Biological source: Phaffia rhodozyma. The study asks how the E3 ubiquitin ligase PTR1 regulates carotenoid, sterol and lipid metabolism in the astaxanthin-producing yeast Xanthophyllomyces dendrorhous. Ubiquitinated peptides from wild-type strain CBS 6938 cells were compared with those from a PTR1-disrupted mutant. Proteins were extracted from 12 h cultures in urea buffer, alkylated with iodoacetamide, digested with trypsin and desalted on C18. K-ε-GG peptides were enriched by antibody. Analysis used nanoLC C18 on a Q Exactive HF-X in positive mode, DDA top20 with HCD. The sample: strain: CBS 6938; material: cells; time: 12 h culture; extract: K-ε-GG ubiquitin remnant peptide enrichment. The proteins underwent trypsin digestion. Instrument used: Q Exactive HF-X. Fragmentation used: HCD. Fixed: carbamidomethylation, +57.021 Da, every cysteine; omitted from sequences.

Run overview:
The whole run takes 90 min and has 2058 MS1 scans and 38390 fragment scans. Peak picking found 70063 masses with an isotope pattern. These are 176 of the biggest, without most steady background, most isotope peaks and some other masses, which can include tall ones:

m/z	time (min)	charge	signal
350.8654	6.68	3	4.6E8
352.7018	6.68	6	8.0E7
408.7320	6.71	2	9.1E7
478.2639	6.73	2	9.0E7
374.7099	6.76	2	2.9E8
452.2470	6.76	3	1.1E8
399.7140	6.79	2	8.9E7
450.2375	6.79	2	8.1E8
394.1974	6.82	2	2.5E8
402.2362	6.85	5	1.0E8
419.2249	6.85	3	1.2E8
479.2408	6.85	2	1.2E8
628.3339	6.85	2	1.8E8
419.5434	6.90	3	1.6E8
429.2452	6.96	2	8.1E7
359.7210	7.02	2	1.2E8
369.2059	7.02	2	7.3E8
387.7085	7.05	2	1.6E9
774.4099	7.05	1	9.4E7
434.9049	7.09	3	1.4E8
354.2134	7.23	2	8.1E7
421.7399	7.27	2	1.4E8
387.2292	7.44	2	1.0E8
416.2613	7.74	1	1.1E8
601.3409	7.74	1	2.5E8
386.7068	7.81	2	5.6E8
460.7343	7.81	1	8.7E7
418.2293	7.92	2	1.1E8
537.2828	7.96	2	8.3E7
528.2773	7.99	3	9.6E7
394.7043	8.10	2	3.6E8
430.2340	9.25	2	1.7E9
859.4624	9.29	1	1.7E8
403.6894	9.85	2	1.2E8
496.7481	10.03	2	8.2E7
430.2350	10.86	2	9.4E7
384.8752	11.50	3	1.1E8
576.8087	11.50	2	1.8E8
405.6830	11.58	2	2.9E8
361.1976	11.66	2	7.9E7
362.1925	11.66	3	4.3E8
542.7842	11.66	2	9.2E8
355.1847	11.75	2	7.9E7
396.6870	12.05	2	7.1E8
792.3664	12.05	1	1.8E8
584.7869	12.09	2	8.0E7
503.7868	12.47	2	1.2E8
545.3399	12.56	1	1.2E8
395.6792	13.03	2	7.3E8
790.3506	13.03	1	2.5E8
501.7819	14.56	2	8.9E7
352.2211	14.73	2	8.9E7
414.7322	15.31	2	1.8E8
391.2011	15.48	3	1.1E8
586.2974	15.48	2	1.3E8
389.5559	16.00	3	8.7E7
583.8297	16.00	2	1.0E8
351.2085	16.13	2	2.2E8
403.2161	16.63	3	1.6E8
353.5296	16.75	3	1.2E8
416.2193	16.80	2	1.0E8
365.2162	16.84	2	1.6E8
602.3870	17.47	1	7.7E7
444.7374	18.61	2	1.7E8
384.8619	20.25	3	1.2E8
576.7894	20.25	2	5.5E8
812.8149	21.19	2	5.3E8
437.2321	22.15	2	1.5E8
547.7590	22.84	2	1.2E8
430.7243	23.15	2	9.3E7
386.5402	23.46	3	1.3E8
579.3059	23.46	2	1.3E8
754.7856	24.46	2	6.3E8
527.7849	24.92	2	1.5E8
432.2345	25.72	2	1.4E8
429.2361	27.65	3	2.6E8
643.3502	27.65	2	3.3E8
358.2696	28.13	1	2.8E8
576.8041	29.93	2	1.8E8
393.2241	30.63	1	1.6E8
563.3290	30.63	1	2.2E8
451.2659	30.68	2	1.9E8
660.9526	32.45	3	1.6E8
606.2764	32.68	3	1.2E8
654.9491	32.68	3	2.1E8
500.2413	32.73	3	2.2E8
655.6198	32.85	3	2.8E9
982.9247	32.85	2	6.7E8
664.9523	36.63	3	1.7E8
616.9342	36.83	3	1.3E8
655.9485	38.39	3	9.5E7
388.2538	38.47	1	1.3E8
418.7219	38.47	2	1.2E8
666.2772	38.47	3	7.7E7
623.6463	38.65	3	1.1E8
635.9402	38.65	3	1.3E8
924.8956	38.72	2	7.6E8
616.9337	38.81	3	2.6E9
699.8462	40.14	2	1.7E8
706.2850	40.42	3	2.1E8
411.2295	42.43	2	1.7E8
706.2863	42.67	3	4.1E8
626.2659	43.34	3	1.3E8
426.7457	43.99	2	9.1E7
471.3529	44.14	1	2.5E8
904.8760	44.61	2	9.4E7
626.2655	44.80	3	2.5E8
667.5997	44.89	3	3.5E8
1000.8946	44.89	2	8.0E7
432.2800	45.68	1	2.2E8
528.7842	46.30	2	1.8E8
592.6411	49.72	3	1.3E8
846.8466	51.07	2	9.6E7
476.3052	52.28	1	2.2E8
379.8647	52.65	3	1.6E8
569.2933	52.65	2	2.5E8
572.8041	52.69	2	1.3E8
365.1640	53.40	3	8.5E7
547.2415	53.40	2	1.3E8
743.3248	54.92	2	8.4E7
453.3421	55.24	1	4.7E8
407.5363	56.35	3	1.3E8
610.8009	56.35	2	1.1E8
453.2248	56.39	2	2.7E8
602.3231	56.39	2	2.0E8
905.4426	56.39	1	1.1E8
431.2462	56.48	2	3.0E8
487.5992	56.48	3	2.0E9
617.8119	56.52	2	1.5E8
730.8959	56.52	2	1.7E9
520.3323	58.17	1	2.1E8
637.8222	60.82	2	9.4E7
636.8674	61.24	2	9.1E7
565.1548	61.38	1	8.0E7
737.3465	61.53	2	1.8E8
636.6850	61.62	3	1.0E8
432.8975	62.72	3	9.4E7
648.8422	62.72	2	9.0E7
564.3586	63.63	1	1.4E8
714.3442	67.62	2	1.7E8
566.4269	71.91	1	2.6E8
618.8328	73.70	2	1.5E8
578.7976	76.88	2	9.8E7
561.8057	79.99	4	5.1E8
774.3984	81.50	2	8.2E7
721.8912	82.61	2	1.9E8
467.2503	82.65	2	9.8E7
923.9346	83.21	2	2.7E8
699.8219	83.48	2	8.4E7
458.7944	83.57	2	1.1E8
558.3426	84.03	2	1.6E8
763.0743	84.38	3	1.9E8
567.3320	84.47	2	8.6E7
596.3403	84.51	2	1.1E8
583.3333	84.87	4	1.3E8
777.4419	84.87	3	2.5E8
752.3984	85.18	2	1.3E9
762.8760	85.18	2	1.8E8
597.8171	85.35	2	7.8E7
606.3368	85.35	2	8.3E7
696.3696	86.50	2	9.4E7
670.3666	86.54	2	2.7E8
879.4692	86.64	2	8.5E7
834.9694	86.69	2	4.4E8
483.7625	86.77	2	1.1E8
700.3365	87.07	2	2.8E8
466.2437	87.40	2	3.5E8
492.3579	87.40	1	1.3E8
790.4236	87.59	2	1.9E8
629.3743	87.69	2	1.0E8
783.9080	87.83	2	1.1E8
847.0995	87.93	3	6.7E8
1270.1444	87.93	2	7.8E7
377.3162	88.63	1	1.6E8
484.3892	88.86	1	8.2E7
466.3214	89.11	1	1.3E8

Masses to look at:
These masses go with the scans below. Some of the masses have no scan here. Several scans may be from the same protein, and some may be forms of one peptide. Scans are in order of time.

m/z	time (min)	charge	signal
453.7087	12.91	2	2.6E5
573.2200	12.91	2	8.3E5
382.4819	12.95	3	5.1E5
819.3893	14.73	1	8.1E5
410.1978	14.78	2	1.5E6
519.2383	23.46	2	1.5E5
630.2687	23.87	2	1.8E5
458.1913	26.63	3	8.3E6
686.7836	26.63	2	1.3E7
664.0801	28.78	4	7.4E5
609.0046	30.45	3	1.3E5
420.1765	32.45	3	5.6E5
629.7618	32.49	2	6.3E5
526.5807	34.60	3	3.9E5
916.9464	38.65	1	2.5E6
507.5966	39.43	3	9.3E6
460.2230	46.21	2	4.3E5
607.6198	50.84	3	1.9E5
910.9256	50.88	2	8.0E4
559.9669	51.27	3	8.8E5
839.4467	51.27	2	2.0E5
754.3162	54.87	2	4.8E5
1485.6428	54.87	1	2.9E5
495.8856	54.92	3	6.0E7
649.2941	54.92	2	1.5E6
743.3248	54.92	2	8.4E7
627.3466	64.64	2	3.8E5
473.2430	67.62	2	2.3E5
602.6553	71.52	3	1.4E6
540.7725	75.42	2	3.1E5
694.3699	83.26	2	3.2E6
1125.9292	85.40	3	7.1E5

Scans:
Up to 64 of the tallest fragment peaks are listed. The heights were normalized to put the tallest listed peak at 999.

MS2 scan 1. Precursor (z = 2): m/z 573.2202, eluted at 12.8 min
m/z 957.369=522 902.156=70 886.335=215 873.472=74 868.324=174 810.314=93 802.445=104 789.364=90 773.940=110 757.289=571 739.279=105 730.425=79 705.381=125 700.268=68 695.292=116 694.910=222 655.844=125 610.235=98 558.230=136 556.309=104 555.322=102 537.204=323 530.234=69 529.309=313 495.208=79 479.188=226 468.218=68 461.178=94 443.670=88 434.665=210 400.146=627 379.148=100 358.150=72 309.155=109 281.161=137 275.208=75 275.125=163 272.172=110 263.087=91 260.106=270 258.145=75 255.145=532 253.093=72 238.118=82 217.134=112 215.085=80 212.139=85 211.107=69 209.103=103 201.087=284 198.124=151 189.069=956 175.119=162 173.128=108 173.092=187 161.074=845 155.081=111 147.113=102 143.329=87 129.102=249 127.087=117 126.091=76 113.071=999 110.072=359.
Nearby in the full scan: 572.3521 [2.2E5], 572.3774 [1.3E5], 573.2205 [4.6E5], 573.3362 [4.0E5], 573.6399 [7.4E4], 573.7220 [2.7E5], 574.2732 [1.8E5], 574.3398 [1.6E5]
Marked peaks: 110.072 = immonium H; 161.074 = a2; 173.092 = internal-AE-CO; 189.069 = b2; 201.087 = internal-AE; 253.093 = internal-HD; 260.106 = b3; 263.087 = y2; 275.125 = internal-HH; 358.150 = internal-GYH; 379.148 = y6++; 400.146 = y3; 434.665 = y7-H2O++; 443.670 = y7++; 479.188 = y8++; 495.208 = internal-GYHH; 537.204 = y4; 700.268 = y5; 739.279 = y6-H2O; 757.289 = y6; 868.324 = y7-H2O; 886.335 = y7; 957.369 = y8
Match: GMAEGYHHDE
Conf.: secure
Competing matches: none in contention
From: ATP-dependent 6-phosphofructokinase (A0A0F7SET5, Phaffia rhodozyma)

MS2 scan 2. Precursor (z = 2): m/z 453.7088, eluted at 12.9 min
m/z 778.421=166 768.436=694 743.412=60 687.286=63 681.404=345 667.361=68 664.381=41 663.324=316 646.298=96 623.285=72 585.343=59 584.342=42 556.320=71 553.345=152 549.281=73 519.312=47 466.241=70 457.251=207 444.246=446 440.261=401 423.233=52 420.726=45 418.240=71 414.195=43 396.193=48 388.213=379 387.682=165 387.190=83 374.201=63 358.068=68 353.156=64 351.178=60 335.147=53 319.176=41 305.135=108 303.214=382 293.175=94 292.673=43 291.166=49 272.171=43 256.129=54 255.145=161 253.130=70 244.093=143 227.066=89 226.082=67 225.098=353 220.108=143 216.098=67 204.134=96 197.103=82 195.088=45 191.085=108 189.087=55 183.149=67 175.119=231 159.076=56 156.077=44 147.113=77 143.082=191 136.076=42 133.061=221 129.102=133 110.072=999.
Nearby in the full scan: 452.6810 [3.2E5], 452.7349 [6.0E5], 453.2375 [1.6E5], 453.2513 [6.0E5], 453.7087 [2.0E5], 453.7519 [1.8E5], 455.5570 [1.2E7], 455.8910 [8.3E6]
Marked peaks: no ion series assigned
Match: unidentified
Several fragments fit a peptide of similar m/z: HSQLPAPR, charge 2, m/z 453.25; its peaks: 175.119 = y1; 225.098 = b2; 272.171 = y2; 353.156 = b3; 440.261 = y4; 466.241 = b4; 553.345 = y5; 681.404 = y6; 768.436 = y7

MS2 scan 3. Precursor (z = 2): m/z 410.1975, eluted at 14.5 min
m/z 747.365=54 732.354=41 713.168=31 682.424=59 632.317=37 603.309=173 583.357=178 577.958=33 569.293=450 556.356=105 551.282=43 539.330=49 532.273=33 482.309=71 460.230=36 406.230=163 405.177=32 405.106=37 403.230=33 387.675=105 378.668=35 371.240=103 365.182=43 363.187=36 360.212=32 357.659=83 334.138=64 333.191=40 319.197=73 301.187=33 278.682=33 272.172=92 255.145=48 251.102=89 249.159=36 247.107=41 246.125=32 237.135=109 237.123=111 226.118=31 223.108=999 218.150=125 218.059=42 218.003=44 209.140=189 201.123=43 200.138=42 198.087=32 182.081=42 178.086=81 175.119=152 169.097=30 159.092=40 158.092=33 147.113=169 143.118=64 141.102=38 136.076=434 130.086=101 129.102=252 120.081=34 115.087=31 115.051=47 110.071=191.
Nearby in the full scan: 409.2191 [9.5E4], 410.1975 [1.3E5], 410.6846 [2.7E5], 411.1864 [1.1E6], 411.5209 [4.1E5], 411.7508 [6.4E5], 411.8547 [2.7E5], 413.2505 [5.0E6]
Marked peaks: 129.102 = y1-H2O; 130.086 = y1-NH3; 136.076 = immonium Y; 147.113 = y1; 200.138 = y2-H2O; 201.123 = y2-NH3; 218.150 = y2; 223.108 = a2; 251.102 = b2; 301.187 = y3-H2O; 319.197 = y3; 406.230 = y4; 551.282 = y5-H2O; 569.293 = y5; 732.354 = y6
Match: SYYSTAK
Conf.: secure
Competing matches: none in contention
From: Equilibrative nucleoside transporter protein (A0A0F7SSF7, Phaffia rhodozyma)

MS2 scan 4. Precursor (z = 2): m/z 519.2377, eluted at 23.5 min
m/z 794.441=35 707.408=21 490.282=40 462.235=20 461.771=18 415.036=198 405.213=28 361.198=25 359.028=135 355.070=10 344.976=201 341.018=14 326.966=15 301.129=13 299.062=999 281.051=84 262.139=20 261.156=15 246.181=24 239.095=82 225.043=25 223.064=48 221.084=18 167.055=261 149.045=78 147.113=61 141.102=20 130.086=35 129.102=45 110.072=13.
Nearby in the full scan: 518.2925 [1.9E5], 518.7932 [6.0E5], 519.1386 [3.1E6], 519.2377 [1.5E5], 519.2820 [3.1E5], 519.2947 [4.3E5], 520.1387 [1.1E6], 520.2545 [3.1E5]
Marked peaks: 110.072 = immonium H; 129.102 = y1-H2O; 130.086 = y1-NH3; 147.113 = y1; 262.139 = y2
Match: NFHYVDDK
Conf.: probable
Competing matches: none in contention
From: Equilibrative nucleoside transporter protein (A0A0F7SSF7, Phaffia rhodozyma)

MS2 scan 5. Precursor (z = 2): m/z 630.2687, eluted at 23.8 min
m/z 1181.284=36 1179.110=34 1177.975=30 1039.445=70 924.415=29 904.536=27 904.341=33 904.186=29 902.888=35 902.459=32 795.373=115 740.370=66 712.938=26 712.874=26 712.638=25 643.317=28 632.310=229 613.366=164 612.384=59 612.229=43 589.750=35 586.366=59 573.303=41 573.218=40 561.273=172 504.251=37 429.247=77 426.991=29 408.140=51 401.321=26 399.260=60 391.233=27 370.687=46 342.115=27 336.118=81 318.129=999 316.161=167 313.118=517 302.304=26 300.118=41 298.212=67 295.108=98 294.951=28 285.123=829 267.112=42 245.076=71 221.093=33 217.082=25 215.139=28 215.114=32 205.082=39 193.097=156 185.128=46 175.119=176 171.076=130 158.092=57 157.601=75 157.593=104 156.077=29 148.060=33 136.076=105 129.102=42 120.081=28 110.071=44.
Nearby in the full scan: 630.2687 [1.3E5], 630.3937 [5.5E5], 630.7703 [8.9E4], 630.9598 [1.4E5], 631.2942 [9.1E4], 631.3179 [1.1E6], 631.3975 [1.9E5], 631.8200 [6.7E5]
Marked peaks: 136.076 = immonium Y; 158.092 = y1-NH3; 175.119 = y1; 193.097 = a2; 221.093 = b2; 336.118 = b3; 408.140 = internal-YDE; 504.251 = y4; 561.273 = y5; 632.310 = y6; 795.373 = y7; 924.415 = y8; 1039.445 = y9
Match: GYDEYAGSNQR
Conf.: secure
Competing matches: none in contention
From: Equilibrative nucleoside transporter protein (A0A0F7SSF7, Phaffia rhodozyma)

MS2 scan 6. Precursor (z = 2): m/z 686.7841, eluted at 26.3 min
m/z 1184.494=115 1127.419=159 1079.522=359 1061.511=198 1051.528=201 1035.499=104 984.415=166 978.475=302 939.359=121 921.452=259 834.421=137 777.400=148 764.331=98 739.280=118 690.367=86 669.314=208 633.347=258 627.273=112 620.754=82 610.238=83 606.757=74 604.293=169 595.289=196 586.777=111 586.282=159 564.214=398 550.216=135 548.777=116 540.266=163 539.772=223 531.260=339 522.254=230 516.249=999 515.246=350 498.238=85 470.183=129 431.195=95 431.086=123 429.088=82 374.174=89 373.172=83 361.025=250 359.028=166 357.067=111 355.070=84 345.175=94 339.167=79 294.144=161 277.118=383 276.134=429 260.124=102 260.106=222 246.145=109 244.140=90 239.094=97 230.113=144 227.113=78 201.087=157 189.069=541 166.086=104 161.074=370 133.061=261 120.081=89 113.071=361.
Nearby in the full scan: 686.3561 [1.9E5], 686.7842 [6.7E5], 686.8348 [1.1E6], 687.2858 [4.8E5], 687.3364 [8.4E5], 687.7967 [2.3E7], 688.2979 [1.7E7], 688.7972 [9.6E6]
Relative to scan 1, this peptide measures about 227.13 Da heavier. Shared peaks include scan 1's b2 and b3. Moved by the same mass: that scan's y3 to 627.273 (y5 here), y4 to 764.331 (y6 here), y6 to 984.415 (y8 here), y8 to 1184.494 (y10 here).
Marked peaks: 133.061 = y1; 161.074 = a2; 189.069 = b2; 246.145 = y2; 260.106 = b3; 564.214 = b10++; 620.754 = b11++; 627.273 = y5; 764.331 = y6; 984.415 = y8; 1127.419 = b10; 1184.494 = y10
Match: GMAEGYHHDELN
Conf.: secure
Competing matches: none in contention
From: ATP-dependent 6-phosphofructokinase (A0A0F7SET5, Phaffia rhodozyma)

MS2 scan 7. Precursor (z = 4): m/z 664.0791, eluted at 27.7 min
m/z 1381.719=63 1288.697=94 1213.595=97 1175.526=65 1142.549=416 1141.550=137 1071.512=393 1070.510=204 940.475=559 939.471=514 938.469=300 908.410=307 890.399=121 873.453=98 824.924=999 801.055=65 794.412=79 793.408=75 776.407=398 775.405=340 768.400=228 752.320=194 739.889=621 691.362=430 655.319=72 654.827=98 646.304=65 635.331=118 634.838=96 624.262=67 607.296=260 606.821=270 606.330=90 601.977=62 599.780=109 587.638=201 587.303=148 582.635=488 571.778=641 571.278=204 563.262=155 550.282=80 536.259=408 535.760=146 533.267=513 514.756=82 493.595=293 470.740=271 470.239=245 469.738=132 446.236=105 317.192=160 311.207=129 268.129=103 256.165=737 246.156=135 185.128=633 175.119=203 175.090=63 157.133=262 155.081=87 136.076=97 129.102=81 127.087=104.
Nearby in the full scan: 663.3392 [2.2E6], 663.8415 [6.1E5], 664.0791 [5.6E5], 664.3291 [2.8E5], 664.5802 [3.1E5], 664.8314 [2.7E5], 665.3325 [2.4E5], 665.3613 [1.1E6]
Marked peaks: no ion series assigned
Match: not identified

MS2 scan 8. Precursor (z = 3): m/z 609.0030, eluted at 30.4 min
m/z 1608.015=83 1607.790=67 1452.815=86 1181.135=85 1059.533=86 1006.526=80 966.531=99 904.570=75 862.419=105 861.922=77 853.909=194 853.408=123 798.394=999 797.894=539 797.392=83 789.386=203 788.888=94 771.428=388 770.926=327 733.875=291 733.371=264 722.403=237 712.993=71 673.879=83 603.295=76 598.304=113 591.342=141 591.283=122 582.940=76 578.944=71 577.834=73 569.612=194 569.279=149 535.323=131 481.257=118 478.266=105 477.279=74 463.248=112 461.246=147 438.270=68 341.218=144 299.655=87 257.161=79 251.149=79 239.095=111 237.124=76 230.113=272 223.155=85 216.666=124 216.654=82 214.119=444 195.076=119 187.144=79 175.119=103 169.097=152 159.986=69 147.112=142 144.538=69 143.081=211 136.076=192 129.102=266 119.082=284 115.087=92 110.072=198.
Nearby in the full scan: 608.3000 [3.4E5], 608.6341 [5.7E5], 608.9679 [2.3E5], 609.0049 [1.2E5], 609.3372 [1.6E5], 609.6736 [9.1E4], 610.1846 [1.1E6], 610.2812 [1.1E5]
Marked peaks: 115.087 = a2; 129.102 = y1-H2O; 143.081 = b2; 147.112 = y1; 214.119 = b3; 341.218 = y3; 438.270 = y4; 461.246 = b6-H2O; 478.266 = internal-PPPSV; 535.323 = y5; 673.879 = y12++; 722.403 = y13++; 770.926 = y14++; 771.428 = y14++ 13C
Match: AAAAPPPSVSK[+114.0429]QAPPPPK
Conf.: secure
Competing matches: none in contention
From: Equilibrative nucleoside transporter protein (A0A0F7SSF7, Phaffia rhodozyma)

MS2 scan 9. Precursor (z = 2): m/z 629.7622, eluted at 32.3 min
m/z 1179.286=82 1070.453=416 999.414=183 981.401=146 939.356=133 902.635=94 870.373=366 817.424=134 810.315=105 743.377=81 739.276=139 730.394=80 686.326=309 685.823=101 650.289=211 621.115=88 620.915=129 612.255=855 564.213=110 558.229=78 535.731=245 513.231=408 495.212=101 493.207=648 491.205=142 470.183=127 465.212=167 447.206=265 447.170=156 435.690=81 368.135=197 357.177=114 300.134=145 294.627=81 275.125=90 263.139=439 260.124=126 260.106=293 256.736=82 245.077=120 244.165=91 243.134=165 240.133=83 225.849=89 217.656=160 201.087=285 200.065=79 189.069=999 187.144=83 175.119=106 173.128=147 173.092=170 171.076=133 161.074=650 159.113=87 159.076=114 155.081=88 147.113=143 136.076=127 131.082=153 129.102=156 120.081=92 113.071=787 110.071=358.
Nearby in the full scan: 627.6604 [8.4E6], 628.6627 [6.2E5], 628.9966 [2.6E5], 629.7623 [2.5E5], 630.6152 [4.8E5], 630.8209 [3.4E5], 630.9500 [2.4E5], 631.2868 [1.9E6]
Against scan 1, the neutral mass is about 113.08 Da heavier. The peaks in common include scan 1's b2 and b3. Moved by the same mass, divided by the ion's charge: that scan's y3 to 513.231 (y4 here), y4 to 650.289 (y5 here), y6 to 870.373 (y7 here), y6++ to 435.690 (y7++ here), y7 to 999.414 (y8 here).
Marked peaks: 110.071 = immonium H; 136.076 = immonium Y; 161.074 = a2; 189.069 = b2; 243.134 = y2-H2O; 260.106 = b3; 435.690 = y7++; 491.205 = y8-H2O++; 495.212 = internal-GYHH; 513.231 = y4; 535.731 = y9++; 564.213 = b10++; 650.289 = y5; 870.373 = y7; 981.401 = y8-H2O; 999.414 = y8; 1070.453 = y9
Match: GMAEGYHHDEL
Conf.: secure
Competing matches: none in contention
From: ATP-dependent 6-phosphofructokinase (A0A0F7SET5, Phaffia rhodozyma)

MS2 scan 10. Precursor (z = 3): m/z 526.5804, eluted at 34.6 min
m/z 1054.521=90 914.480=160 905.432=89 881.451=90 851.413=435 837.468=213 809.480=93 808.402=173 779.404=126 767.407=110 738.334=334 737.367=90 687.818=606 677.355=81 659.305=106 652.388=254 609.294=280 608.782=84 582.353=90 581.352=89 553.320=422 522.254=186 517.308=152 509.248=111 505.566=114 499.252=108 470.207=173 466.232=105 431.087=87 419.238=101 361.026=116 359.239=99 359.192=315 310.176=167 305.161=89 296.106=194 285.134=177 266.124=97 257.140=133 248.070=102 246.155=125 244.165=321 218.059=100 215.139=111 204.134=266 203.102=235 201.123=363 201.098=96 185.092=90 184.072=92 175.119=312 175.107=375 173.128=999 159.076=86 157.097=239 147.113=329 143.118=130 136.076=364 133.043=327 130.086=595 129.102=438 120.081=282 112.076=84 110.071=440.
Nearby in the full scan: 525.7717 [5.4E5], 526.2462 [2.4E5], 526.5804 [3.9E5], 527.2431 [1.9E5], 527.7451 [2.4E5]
Marked peaks: 129.102 = y1-H2O; 130.086 = y1-NH3; 133.043 = immonium C(cam); 136.076 = immonium Y; 147.113 = y1; 175.107 = a2; 185.092 = b2-H2O; 203.102 = b2; 310.176 = y2; 470.207 = y3; 608.782 = y9++; 659.305 = y10++; 687.818 = y11++
Match: TTGTGRPCYICYK with an M+1 precursor
Conf.: secure
Competing matches: none in contention
From: VPS4-associated protein 1 (A0A0F7SKH6, Phaffia rhodozyma)

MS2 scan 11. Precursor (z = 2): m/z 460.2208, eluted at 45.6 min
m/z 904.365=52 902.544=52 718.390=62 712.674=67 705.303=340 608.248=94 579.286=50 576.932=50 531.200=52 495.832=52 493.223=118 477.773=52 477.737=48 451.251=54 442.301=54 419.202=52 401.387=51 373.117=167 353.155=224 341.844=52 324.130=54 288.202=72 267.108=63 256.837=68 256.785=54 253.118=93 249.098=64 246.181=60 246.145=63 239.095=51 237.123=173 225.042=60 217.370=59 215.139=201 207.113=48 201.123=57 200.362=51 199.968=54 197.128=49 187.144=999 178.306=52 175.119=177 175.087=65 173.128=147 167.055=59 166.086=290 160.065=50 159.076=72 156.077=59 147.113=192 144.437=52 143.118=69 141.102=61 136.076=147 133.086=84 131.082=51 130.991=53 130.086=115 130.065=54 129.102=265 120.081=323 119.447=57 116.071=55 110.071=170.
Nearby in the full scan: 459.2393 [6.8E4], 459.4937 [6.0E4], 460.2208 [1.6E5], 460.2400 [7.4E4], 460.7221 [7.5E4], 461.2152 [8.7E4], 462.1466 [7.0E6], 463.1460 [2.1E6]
Marked peaks: 129.102 = y1-H2O; 130.086 = y1-NH3; 147.113 = y1; 187.144 = a2; 197.128 = b2-H2O; 215.139 = b2; 353.155 = y5++; 373.117 = internal-PDC; 493.223 = y3; 608.248 = y4; 705.303 = y5
Match: TIPDCWK
Conf.: probable
Competing matches: none in contention
From: Zinc finger C2H2-type/integrase DNA-binding domain (A0A0F7SF08, Phaffia rhodozyma)

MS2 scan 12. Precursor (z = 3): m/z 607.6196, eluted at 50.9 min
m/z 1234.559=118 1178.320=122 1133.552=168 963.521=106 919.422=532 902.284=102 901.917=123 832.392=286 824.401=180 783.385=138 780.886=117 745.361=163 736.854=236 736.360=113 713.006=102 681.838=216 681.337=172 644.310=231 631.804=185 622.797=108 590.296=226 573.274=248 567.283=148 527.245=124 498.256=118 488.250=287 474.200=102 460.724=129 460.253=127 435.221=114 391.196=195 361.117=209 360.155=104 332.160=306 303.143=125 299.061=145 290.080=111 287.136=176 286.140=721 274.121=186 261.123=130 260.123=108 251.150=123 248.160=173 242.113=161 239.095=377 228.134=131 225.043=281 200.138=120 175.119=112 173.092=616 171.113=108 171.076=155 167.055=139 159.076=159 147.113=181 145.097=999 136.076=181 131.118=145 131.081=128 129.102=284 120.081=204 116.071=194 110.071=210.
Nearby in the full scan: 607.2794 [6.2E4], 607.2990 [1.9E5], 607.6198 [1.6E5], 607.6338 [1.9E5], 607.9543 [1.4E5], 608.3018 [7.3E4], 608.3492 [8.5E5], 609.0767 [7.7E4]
Marked peaks: 110.071 = immonium H; 175.119 = y1; 274.121 = b2; 287.136 = y5++; 474.200 = b4; 573.274 = y5; 644.310 = y6; 745.361 = y7; 832.392 = y8; 919.422 = y9; 1234.559 = y12
Match: ICEAIDSISSTASSHSR
Conf.: secure
Competing matches: none in contention
From: ATP-dependent 6-phosphofructokinase (A0A0F7SET5, Phaffia rhodozyma)

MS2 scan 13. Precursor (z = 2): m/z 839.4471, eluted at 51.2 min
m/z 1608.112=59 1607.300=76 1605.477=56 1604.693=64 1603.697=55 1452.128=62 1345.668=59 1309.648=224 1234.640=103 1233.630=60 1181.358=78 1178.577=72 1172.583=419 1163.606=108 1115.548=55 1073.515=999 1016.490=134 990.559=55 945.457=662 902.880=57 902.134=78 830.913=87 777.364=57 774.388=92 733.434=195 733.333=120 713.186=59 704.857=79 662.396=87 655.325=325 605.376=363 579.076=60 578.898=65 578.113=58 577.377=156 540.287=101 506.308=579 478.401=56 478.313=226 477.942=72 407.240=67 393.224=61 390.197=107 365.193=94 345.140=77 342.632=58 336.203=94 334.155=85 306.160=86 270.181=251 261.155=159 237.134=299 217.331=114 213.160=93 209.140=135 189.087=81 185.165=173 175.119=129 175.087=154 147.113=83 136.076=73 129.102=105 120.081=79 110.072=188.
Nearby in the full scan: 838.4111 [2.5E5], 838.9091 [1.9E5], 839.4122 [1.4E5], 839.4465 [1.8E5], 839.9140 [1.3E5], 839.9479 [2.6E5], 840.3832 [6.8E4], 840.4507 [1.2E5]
Marked peaks: 110.072 = immonium H; 129.102 = a2; 175.119 = y1; 185.165 = internal-IV-CO; 209.140 = internal-VH-CO; 213.160 = internal-IV; 237.134 = internal-VH; 270.181 = b3; 336.203 = internal-VHV; 365.193 = internal-HVGA; 393.224 = internal-VHVG; 407.240 = internal-GIVH; 478.313 = a5; 506.308 = b5; 605.376 = b6; 655.325 = y14++; 662.396 = b7; 704.857 = y15++; 733.434 = b8; 777.364 = y8; 945.457 = y10; 1016.490 = y11; 1073.515 = y12; 1172.583 = y13; 1309.648 = y14
Match: VGIVHVGAPAGGMNAATR
Conf.: probable
Competing matches: none in contention
From: ATP-dependent 6-phosphofructokinase (A0A0F7SET5, Phaffia rhodozyma)

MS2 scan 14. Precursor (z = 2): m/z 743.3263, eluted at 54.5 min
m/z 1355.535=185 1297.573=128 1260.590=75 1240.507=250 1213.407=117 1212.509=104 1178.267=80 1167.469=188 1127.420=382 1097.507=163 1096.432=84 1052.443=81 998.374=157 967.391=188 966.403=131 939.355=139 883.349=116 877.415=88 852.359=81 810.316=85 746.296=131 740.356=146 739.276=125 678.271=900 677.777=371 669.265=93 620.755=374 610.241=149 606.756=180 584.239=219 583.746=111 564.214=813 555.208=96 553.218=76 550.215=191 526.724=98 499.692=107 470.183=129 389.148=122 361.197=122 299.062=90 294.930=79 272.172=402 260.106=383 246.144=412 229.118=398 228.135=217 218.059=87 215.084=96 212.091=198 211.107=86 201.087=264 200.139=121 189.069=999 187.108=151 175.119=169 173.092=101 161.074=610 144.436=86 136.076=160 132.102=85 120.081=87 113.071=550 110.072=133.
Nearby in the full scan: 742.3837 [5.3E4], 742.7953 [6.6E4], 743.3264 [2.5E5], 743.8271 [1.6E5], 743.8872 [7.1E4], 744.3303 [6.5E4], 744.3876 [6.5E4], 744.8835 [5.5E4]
Against scan 6, this peptide measures about 113.08 Da heavier. Shared peaks include that scan's b2, b3, b10, b10++ and b11++. Moved by the same mass: that scan's y1 to 246.144 (y2 here), y5 to 740.356 (y6 here), y6 to 877.415 (y7 here), y8 to 1097.507 (y9 here), y10 to 1297.573 (y11 here).
Marked peaks: 110.072 = immonium H; 132.102 = y1; 136.076 = immonium Y; 161.074 = a2; 173.092 = internal-AE-CO; 189.069 = b2; 201.087 = internal-AE; 228.135 = y2-H2O; 229.118 = y2-NH3; 246.144 = y2; 260.106 = b3; 389.148 = b4; 499.692 = b9++; 553.218 = internal-YHHD; 555.208 = b10-H2O++; 564.214 = b10++; 620.755 = b11++; 669.265 = b12-NH3++; 677.777 = b12++; 740.356 = y6; 746.296 = b7; 877.415 = y7; 883.349 = b8; 998.374 = b9; 1097.507 = y9; 1127.420 = b10; 1212.509 = a11; 1240.507 = b11; 1297.573 = y11
Match: GMAEGYHHDELNL
Conf.: secure
Competing matches: none in contention
From: ATP-dependent 6-phosphofructokinase (A0A0F7SET5, Phaffia rhodozyma)

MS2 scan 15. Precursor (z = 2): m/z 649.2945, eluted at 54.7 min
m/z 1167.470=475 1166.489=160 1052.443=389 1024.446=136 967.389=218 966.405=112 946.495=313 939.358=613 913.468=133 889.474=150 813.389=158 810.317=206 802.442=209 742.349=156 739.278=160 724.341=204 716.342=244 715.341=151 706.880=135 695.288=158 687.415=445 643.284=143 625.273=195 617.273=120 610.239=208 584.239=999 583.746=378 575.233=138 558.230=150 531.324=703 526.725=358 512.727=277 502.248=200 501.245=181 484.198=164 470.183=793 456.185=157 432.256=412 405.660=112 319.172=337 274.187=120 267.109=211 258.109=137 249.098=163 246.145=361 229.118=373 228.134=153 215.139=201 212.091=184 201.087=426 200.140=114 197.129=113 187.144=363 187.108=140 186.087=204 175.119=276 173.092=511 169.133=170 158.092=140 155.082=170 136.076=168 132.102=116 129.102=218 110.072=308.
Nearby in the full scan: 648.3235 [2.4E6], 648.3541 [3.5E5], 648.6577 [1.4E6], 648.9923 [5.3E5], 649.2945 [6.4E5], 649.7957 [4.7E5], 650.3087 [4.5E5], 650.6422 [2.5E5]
Compared with scan 14, this peptide measures about 188.06 Da lighter. The two peak together, so the shorter may have broken off the longer in the ion source. The peaks in common include that scan's y1 and y2. Moved by the same mass, divided by the ion's charge: that scan's b4 to 201.087 (b2 here), b7 to 558.230 (b5 here), b8 to 695.288 (b6 here), b9 to 810.317 (b7 here), b9++ to 405.660 (b7++ here).
Marked peaks: 110.072 = immonium H; 132.102 = y1; 136.076 = immonium Y; 173.092 = a2; 201.087 = b2; 228.134 = y2-H2O; 229.118 = y2-NH3; 246.145 = y2; 258.109 = b3; 405.660 = b7++; 470.183 = b8++; 526.725 = b9++; 558.230 = b5; 575.233 = b10-NH3++; 583.746 = b10++; 695.288 = b6; 810.317 = b7; 939.358 = b8; 1024.446 = a9; 1052.443 = b9; 1166.489 = b10
Match: AEGYHHDELNL
Conf.: secure
Competing matches: none in contention
From: ATP-dependent 6-phosphofructokinase (A0A0F7SET5, Phaffia rhodozyma)

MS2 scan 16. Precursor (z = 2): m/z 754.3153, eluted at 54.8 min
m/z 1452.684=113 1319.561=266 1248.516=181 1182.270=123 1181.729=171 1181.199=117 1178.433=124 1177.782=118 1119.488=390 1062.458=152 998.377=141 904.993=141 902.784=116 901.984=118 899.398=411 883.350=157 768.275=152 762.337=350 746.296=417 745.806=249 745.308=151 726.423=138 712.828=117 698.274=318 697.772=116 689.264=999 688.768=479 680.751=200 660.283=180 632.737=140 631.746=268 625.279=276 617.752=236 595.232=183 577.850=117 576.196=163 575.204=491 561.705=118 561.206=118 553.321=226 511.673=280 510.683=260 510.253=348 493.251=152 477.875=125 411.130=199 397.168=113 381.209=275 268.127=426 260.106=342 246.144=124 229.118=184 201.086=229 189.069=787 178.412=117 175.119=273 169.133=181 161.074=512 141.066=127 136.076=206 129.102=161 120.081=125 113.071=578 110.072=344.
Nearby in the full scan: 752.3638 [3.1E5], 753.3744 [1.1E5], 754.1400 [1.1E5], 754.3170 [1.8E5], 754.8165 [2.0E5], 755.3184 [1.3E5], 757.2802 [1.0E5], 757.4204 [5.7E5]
Compared with scan 14, the neutral mass is about 21.98 Da heavier. Shared peaks include scan 14's b2, b3, b7, b8, b9 and y2. Moved by the same mass, divided by the ion's charge: that scan's b10++ to 575.204, b11++ to 631.746, b12++ to 688.768, y6 to 762.337, y7 to 899.398.
Marked peaks: 110.072 = immonium H; 136.076 = immonium Y; 161.074 = a2; 189.069 = b2; 201.086 = internal-AE; 229.118 = y2-NH3; 246.144 = y2; 260.106 = b3; 510.253 = y4; 575.204 = b10++; 625.279 = y5; 631.746 = b11++; 660.283 = y11++; 688.768 = b12++; 745.308 = p-H2O++; 745.806 = p-NH3++; 746.296 = b7; 762.337 = y6; 883.350 = b8; 899.398 = y7; 998.377 = b9; 1062.458 = y8; 1119.488 = y9; 1248.516 = y10; 1319.561 = y11
Match: GMAEGYHHDELNL and a sodium ion in place of a proton (+21.982 Da), position not fixed by the fragments
Conf.: probable
Competing matches: none in contention
From: ATP-dependent 6-phosphofructokinase (A0A0F7SET5, Phaffia rhodozyma)

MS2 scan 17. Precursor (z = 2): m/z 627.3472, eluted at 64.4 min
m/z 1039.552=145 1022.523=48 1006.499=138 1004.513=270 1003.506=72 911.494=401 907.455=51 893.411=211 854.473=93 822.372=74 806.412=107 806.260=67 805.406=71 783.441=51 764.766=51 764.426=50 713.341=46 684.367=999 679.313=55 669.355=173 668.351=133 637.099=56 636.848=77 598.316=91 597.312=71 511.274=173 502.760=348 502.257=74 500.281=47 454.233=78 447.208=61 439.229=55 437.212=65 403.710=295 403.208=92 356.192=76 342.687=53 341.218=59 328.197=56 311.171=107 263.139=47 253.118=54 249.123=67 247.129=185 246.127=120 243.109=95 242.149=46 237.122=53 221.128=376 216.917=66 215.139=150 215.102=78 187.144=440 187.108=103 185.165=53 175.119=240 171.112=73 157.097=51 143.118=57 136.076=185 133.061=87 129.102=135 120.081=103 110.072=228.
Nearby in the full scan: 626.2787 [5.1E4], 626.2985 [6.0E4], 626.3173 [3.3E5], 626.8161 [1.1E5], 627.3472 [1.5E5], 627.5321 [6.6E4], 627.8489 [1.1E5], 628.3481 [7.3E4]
Marked peaks: 175.119 = y1; 187.144 = a2; 215.139 = b2; 243.109 = internal-QGG; 342.687 = y6++; 356.192 = internal-LQGG; 439.229 = b5-H2O; 500.281 = y4; 511.274 = y10-H2O++; 684.367 = y6; 854.473 = y8; 911.494 = y9; 1022.523 = y10-NH3; 1039.552 = y10
Match: TLQGGIPSPLDR
Conf.: secure
Competing matches: none in contention
From: ATP-dependent 6-phosphofructokinase (A0A0F7SET5, Phaffia rhodozyma)

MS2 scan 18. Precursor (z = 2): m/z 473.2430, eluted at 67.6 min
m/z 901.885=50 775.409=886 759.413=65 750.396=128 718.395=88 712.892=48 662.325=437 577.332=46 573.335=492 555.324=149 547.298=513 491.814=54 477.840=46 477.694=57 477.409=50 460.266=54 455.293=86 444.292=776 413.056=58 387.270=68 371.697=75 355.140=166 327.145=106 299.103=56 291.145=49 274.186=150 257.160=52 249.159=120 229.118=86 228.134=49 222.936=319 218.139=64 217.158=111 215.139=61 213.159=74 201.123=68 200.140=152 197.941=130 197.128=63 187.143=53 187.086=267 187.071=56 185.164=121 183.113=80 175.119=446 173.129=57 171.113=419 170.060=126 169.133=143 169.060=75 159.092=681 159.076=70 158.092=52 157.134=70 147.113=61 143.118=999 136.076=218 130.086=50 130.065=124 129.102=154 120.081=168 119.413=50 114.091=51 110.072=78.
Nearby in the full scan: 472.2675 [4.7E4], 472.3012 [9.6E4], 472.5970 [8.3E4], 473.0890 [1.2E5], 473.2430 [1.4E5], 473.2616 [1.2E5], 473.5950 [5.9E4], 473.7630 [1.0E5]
Marked peaks: 158.092 = y1-NH3; 159.076 = a2; 159.092 = immonium W; 169.060 = b2-H2O; 175.119 = y1; 187.071 = b2; 257.160 = y2-NH3; 274.186 = y2; 355.140 = b3-H2O; 371.697 = y6-NH3++; 387.270 = y3; 444.292 = y4; 555.324 = y5-H2O; 573.335 = y5; 759.413 = y6
Match: EGWEGLVR
Conf.: secure
Competing matches: none in contention
From: ATP-dependent 6-phosphofructokinase (A0A0F7SET5, Phaffia rhodozyma)

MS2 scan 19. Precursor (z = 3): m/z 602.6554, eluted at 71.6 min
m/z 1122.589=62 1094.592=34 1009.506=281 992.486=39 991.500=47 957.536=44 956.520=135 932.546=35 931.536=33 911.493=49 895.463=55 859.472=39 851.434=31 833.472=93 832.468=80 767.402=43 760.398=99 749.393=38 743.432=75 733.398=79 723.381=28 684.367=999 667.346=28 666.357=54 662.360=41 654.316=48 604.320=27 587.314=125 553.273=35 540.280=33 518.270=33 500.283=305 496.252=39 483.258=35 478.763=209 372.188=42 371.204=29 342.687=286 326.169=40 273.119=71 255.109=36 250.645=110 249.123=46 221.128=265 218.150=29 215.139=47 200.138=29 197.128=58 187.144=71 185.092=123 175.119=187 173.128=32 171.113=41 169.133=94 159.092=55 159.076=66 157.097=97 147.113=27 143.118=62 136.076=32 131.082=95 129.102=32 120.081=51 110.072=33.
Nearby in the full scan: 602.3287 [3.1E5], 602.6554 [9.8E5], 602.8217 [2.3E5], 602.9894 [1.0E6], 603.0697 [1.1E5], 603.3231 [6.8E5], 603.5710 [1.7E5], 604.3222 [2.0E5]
Compared with scan 17, this peptide measures about 552.26 Da heavier. Shared peaks include that scan's y1, y4, y6, y6++ and y9. Shifted by that mass: scan 17's b2 to 767.402 (b8 here).
Marked peaks: 110.072 = immonium H; 131.082 = a2; 143.118 = internal-LG-CO; 157.097 = internal-PS-CO; 159.076 = b2; 171.113 = internal-LG; 175.119 = y1; 185.092 = internal-PS; 187.144 = internal-TL-CO; 197.128 = internal-TL-H2O; 215.139 = internal-TL; 250.645 = y4++; 273.119 = y2-NH3; 326.169 = internal-PLD; 342.687 = y6++; 483.258 = y4-NH3; 496.252 = b11-H2O++; 500.283 = y4; 553.273 = b6; 587.314 = y5; 654.316 = b7; 666.357 = y6-H2O; 667.346 = y6-NH3; 684.367 = y6; 749.393 = b8-H2O; 767.402 = b8; 895.463 = b9; 911.493 = y9; 991.500 = b11-H2O; 992.486 = b11-NH3; 1009.506 = b11; 1094.592 = a12; 1122.589 = b12
Match: SASLGHTLQGGIPSPLDR
Conf.: secure
Competing matches: none in contention
From: ATP-dependent 6-phosphofructokinase (A0A0F7SET5, Phaffia rhodozyma)

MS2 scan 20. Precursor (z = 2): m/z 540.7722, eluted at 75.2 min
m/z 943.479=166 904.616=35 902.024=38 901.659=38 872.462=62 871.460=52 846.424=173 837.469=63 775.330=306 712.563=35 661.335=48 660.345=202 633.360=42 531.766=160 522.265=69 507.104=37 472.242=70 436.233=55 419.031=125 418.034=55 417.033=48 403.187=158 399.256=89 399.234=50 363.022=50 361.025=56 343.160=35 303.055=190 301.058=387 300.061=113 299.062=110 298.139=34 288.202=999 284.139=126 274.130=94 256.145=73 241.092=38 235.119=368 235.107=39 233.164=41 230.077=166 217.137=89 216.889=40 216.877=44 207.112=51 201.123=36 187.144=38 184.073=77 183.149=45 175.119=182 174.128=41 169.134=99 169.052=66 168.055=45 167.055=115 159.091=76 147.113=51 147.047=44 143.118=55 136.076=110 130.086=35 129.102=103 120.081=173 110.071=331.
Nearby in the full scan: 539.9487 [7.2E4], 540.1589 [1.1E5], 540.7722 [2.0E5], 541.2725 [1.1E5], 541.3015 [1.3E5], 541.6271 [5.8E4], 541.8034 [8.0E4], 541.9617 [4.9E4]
Marked peaks: 110.071 = immonium H; 159.091 = immonium W; 175.119 = y1; 235.119 = b2; 256.145 = internal-PW-CO; 284.139 = internal-PW; 288.202 = y2; 403.187 = b3-H2O; 472.242 = y7++; 531.766 = p-H2O++; 660.345 = y5; 775.330 = b6-H2O; 846.424 = y6; 943.479 = y7
Match: HPWWADIR
Conf.: secure
Competing matches: none in contention
From: ATP-dependent 6-phosphofructokinase (A0A0F7SET5, Phaffia rhodozyma)

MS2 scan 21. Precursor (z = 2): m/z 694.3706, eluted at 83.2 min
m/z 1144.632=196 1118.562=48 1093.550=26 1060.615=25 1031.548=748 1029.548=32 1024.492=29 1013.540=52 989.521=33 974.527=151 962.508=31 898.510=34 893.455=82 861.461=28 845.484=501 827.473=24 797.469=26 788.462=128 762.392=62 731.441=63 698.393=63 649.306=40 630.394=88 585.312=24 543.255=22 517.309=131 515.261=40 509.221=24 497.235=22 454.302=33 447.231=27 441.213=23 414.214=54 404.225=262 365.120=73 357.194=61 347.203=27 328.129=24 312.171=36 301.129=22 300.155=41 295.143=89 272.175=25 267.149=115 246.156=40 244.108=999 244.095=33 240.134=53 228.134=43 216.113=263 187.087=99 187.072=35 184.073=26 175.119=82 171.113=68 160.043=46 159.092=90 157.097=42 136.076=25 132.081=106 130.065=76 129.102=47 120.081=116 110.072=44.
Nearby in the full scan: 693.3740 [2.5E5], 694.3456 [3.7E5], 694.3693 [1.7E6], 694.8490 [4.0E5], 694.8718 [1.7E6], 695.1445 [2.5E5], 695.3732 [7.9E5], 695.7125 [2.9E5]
Marked peaks: 159.092 = immonium W; 171.113 = internal-LG; 175.119 = y1; 187.072 = internal-GE; 216.113 = a2; 244.108 = b2; 246.156 = y2; 300.155 = internal-LGE; 347.203 = y3; 357.194 = b3; 404.225 = y4; 414.214 = b4; 515.261 = a5; 517.309 = y5; 543.255 = b5; 630.394 = y6; 731.441 = y7; 788.462 = y8; 827.473 = y9-H2O; 845.484 = y9; 974.527 = y10; 1013.540 = y11-H2O; 1031.548 = y11; 1144.632 = y12
Match: GWLGEGGTLIGTAR
Conf.: secure
Competing matches: none in contention
From: ATP-dependent 6-phosphofructokinase (A0A0F7SET5, Phaffia rhodozyma)

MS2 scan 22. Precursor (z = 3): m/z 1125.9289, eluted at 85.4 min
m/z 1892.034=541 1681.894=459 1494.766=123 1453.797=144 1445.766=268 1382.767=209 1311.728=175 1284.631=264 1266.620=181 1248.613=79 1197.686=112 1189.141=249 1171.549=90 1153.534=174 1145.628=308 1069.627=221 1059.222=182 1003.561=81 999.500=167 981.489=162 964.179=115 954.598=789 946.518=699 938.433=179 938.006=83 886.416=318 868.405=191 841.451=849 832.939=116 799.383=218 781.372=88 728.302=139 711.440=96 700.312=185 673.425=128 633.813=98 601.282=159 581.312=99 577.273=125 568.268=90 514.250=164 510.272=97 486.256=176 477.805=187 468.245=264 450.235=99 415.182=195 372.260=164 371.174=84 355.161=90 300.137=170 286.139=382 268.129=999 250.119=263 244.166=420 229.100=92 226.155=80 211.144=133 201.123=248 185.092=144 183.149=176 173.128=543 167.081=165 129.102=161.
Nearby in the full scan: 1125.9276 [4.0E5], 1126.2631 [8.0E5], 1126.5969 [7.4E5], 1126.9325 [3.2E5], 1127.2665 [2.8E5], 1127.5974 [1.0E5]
Marked peaks: 129.102 = y1-H2O; 167.081 = internal-PS-H2O; 173.128 = a2; 183.149 = internal-IP-CO; 185.092 = internal-PS; 201.123 = b2; 211.144 = internal-IP; 226.155 = y2-H2O; 229.100 = internal-PM; 244.166 = y2; 268.129 = internal-PST-H2O; 286.139 = internal-PST; 300.137 = internal-PMA; 371.174 = internal-PMAA; 372.260 = y3; 415.182 = internal-PTTD; 468.245 = b5-H2O; 477.805 = y9++; 486.256 = b5; 510.272 = internal-PLPMA; 514.250 = internal-PTTDV; 581.312 = internal-PLPMAA; 601.282 = internal-PTTDVS; 673.425 = y6; 832.939 = y16-NH3++; 841.451 = y16++; 938.006 = y18-NH3++; 946.518 = y18++; 954.598 = y9; 981.489 = b10-H2O; 999.500 = b10; 1059.222 = y31+++; 1069.627 = y10; 1145.628 = y22++; 1189.141 = y23++; 1197.686 = y11; 1311.728 = y12; 1382.767 = y13; 1445.766 = y28++; 1453.797 = y14; 1681.894 = y16; 1892.034 = y18
Match: TVPSTPTTDVSPSTIPLPMAANQDPLASTLKPK
Conf.: probable
Competing matches: none in contention
From: ATP-dependent 6-phosphofructokinase (A0A0F7SET5, Phaffia rhodozyma)

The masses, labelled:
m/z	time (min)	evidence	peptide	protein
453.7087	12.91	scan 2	no label	-
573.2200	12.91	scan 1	GMAEGYHHDE	ATP-dependent 6-phosphofructokinase (A0A0F7SET5)
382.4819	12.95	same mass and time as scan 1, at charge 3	GMAEGYHHDE	ATP-dependent 6-phosphofructokinase (A0A0F7SET5)
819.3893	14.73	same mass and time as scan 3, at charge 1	SYYSTAK	Equilibrative nucleoside transporter protein (A0A0F7SSF7)
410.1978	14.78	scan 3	SYYSTAK	Equilibrative nucleoside transporter protein (A0A0F7SSF7)
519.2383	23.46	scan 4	NFHYVDDK	Equilibrative nucleoside transporter protein (A0A0F7SSF7)
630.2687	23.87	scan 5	GYDEYAGSNQR	Equilibrative nucleoside transporter protein (A0A0F7SSF7)
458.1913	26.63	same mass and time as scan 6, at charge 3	GMAEGYHHDELN	ATP-dependent 6-phosphofructokinase (A0A0F7SET5)
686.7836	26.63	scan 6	GMAEGYHHDELN	ATP-dependent 6-phosphofructokinase (A0A0F7SET5)
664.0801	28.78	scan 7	no label	-
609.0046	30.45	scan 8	AAAAPPPSVSK[+114.0429]QAPPPPK	Equilibrative nucleoside transporter protein (A0A0F7SSF7)
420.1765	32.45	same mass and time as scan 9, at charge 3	GMAEGYHHDEL	ATP-dependent 6-phosphofructokinase (A0A0F7SET5)
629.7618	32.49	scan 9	GMAEGYHHDEL	ATP-dependent 6-phosphofructokinase (A0A0F7SET5)
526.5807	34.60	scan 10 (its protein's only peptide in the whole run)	TTGTGRPCYICYK with an M+1 precursor	VPS4-associated protein 1 (A0A0F7SKH6) (rests on one peptide)
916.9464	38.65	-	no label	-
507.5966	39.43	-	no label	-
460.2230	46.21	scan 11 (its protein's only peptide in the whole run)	TIPDCWK	Zinc finger C2H2-type/integrase DNA-binding domain (A0A0F7SF08) (rests on one peptide)
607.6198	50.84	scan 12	ICEAIDSISSTASSHSR	ATP-dependent 6-phosphofructokinase (A0A0F7SET5)
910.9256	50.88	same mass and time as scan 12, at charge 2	ICEAIDSISSTASSHSR	ATP-dependent 6-phosphofructokinase (A0A0F7SET5)
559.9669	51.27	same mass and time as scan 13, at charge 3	VGIVHVGAPAGGMNAATR	ATP-dependent 6-phosphofructokinase (A0A0F7SET5)
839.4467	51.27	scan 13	VGIVHVGAPAGGMNAATR	ATP-dependent 6-phosphofructokinase (A0A0F7SET5)
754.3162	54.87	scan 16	GMAEGYHHDELNL + a sodium ion in place of a proton (+21.982 Da) (site open)	ATP-dependent 6-phosphofructokinase (A0A0F7SET5)
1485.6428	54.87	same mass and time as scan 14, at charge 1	GMAEGYHHDELNL	ATP-dependent 6-phosphofructokinase (A0A0F7SET5)
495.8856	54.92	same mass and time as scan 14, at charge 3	GMAEGYHHDELNL	ATP-dependent 6-phosphofructokinase (A0A0F7SET5)
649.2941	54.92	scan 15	AEGYHHDELNL	ATP-dependent 6-phosphofructokinase (A0A0F7SET5)
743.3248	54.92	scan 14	GMAEGYHHDELNL	ATP-dependent 6-phosphofructokinase (A0A0F7SET5)
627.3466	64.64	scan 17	TLQGGIPSPLDR	ATP-dependent 6-phosphofructokinase (A0A0F7SET5)
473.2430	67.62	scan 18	EGWEGLVR	ATP-dependent 6-phosphofructokinase (A0A0F7SET5)
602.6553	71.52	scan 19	SASLGHTLQGGIPSPLDR	ATP-dependent 6-phosphofructokinase (A0A0F7SET5)
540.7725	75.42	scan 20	HPWWADIR	ATP-dependent 6-phosphofructokinase (A0A0F7SET5)
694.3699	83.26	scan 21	GWLGEGGTLIGTAR	ATP-dependent 6-phosphofructokinase (A0A0F7SET5)
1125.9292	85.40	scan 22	TVPSTPTTDVSPSTIPLPMAANQDPLASTLKPK	ATP-dependent 6-phosphofructokinase (A0A0F7SET5)

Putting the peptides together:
- Scans 1, 6, 9, 12, 13, 14, 15, 16, 17, 18, 19, 20, 21 and 22: 13 peptides of ATP-dependent 6-phosphofructokinase (A0A0F7SET5, Phaffia rhodozyma). These scans cover residues 56-63, 71-103, 156-169, 266-282, 489-506, 746-763, 838-845 and 856-868 of its 868 residues.
- Scans 3, 4, 5 and 8: 4 peptides of Equilibrative nucleoside transporter protein (A0A0F7SSF7, Phaffia rhodozyma). These scans cover residues 21-27, 125-132, 218-228 and 292-309 of its 1413 residues.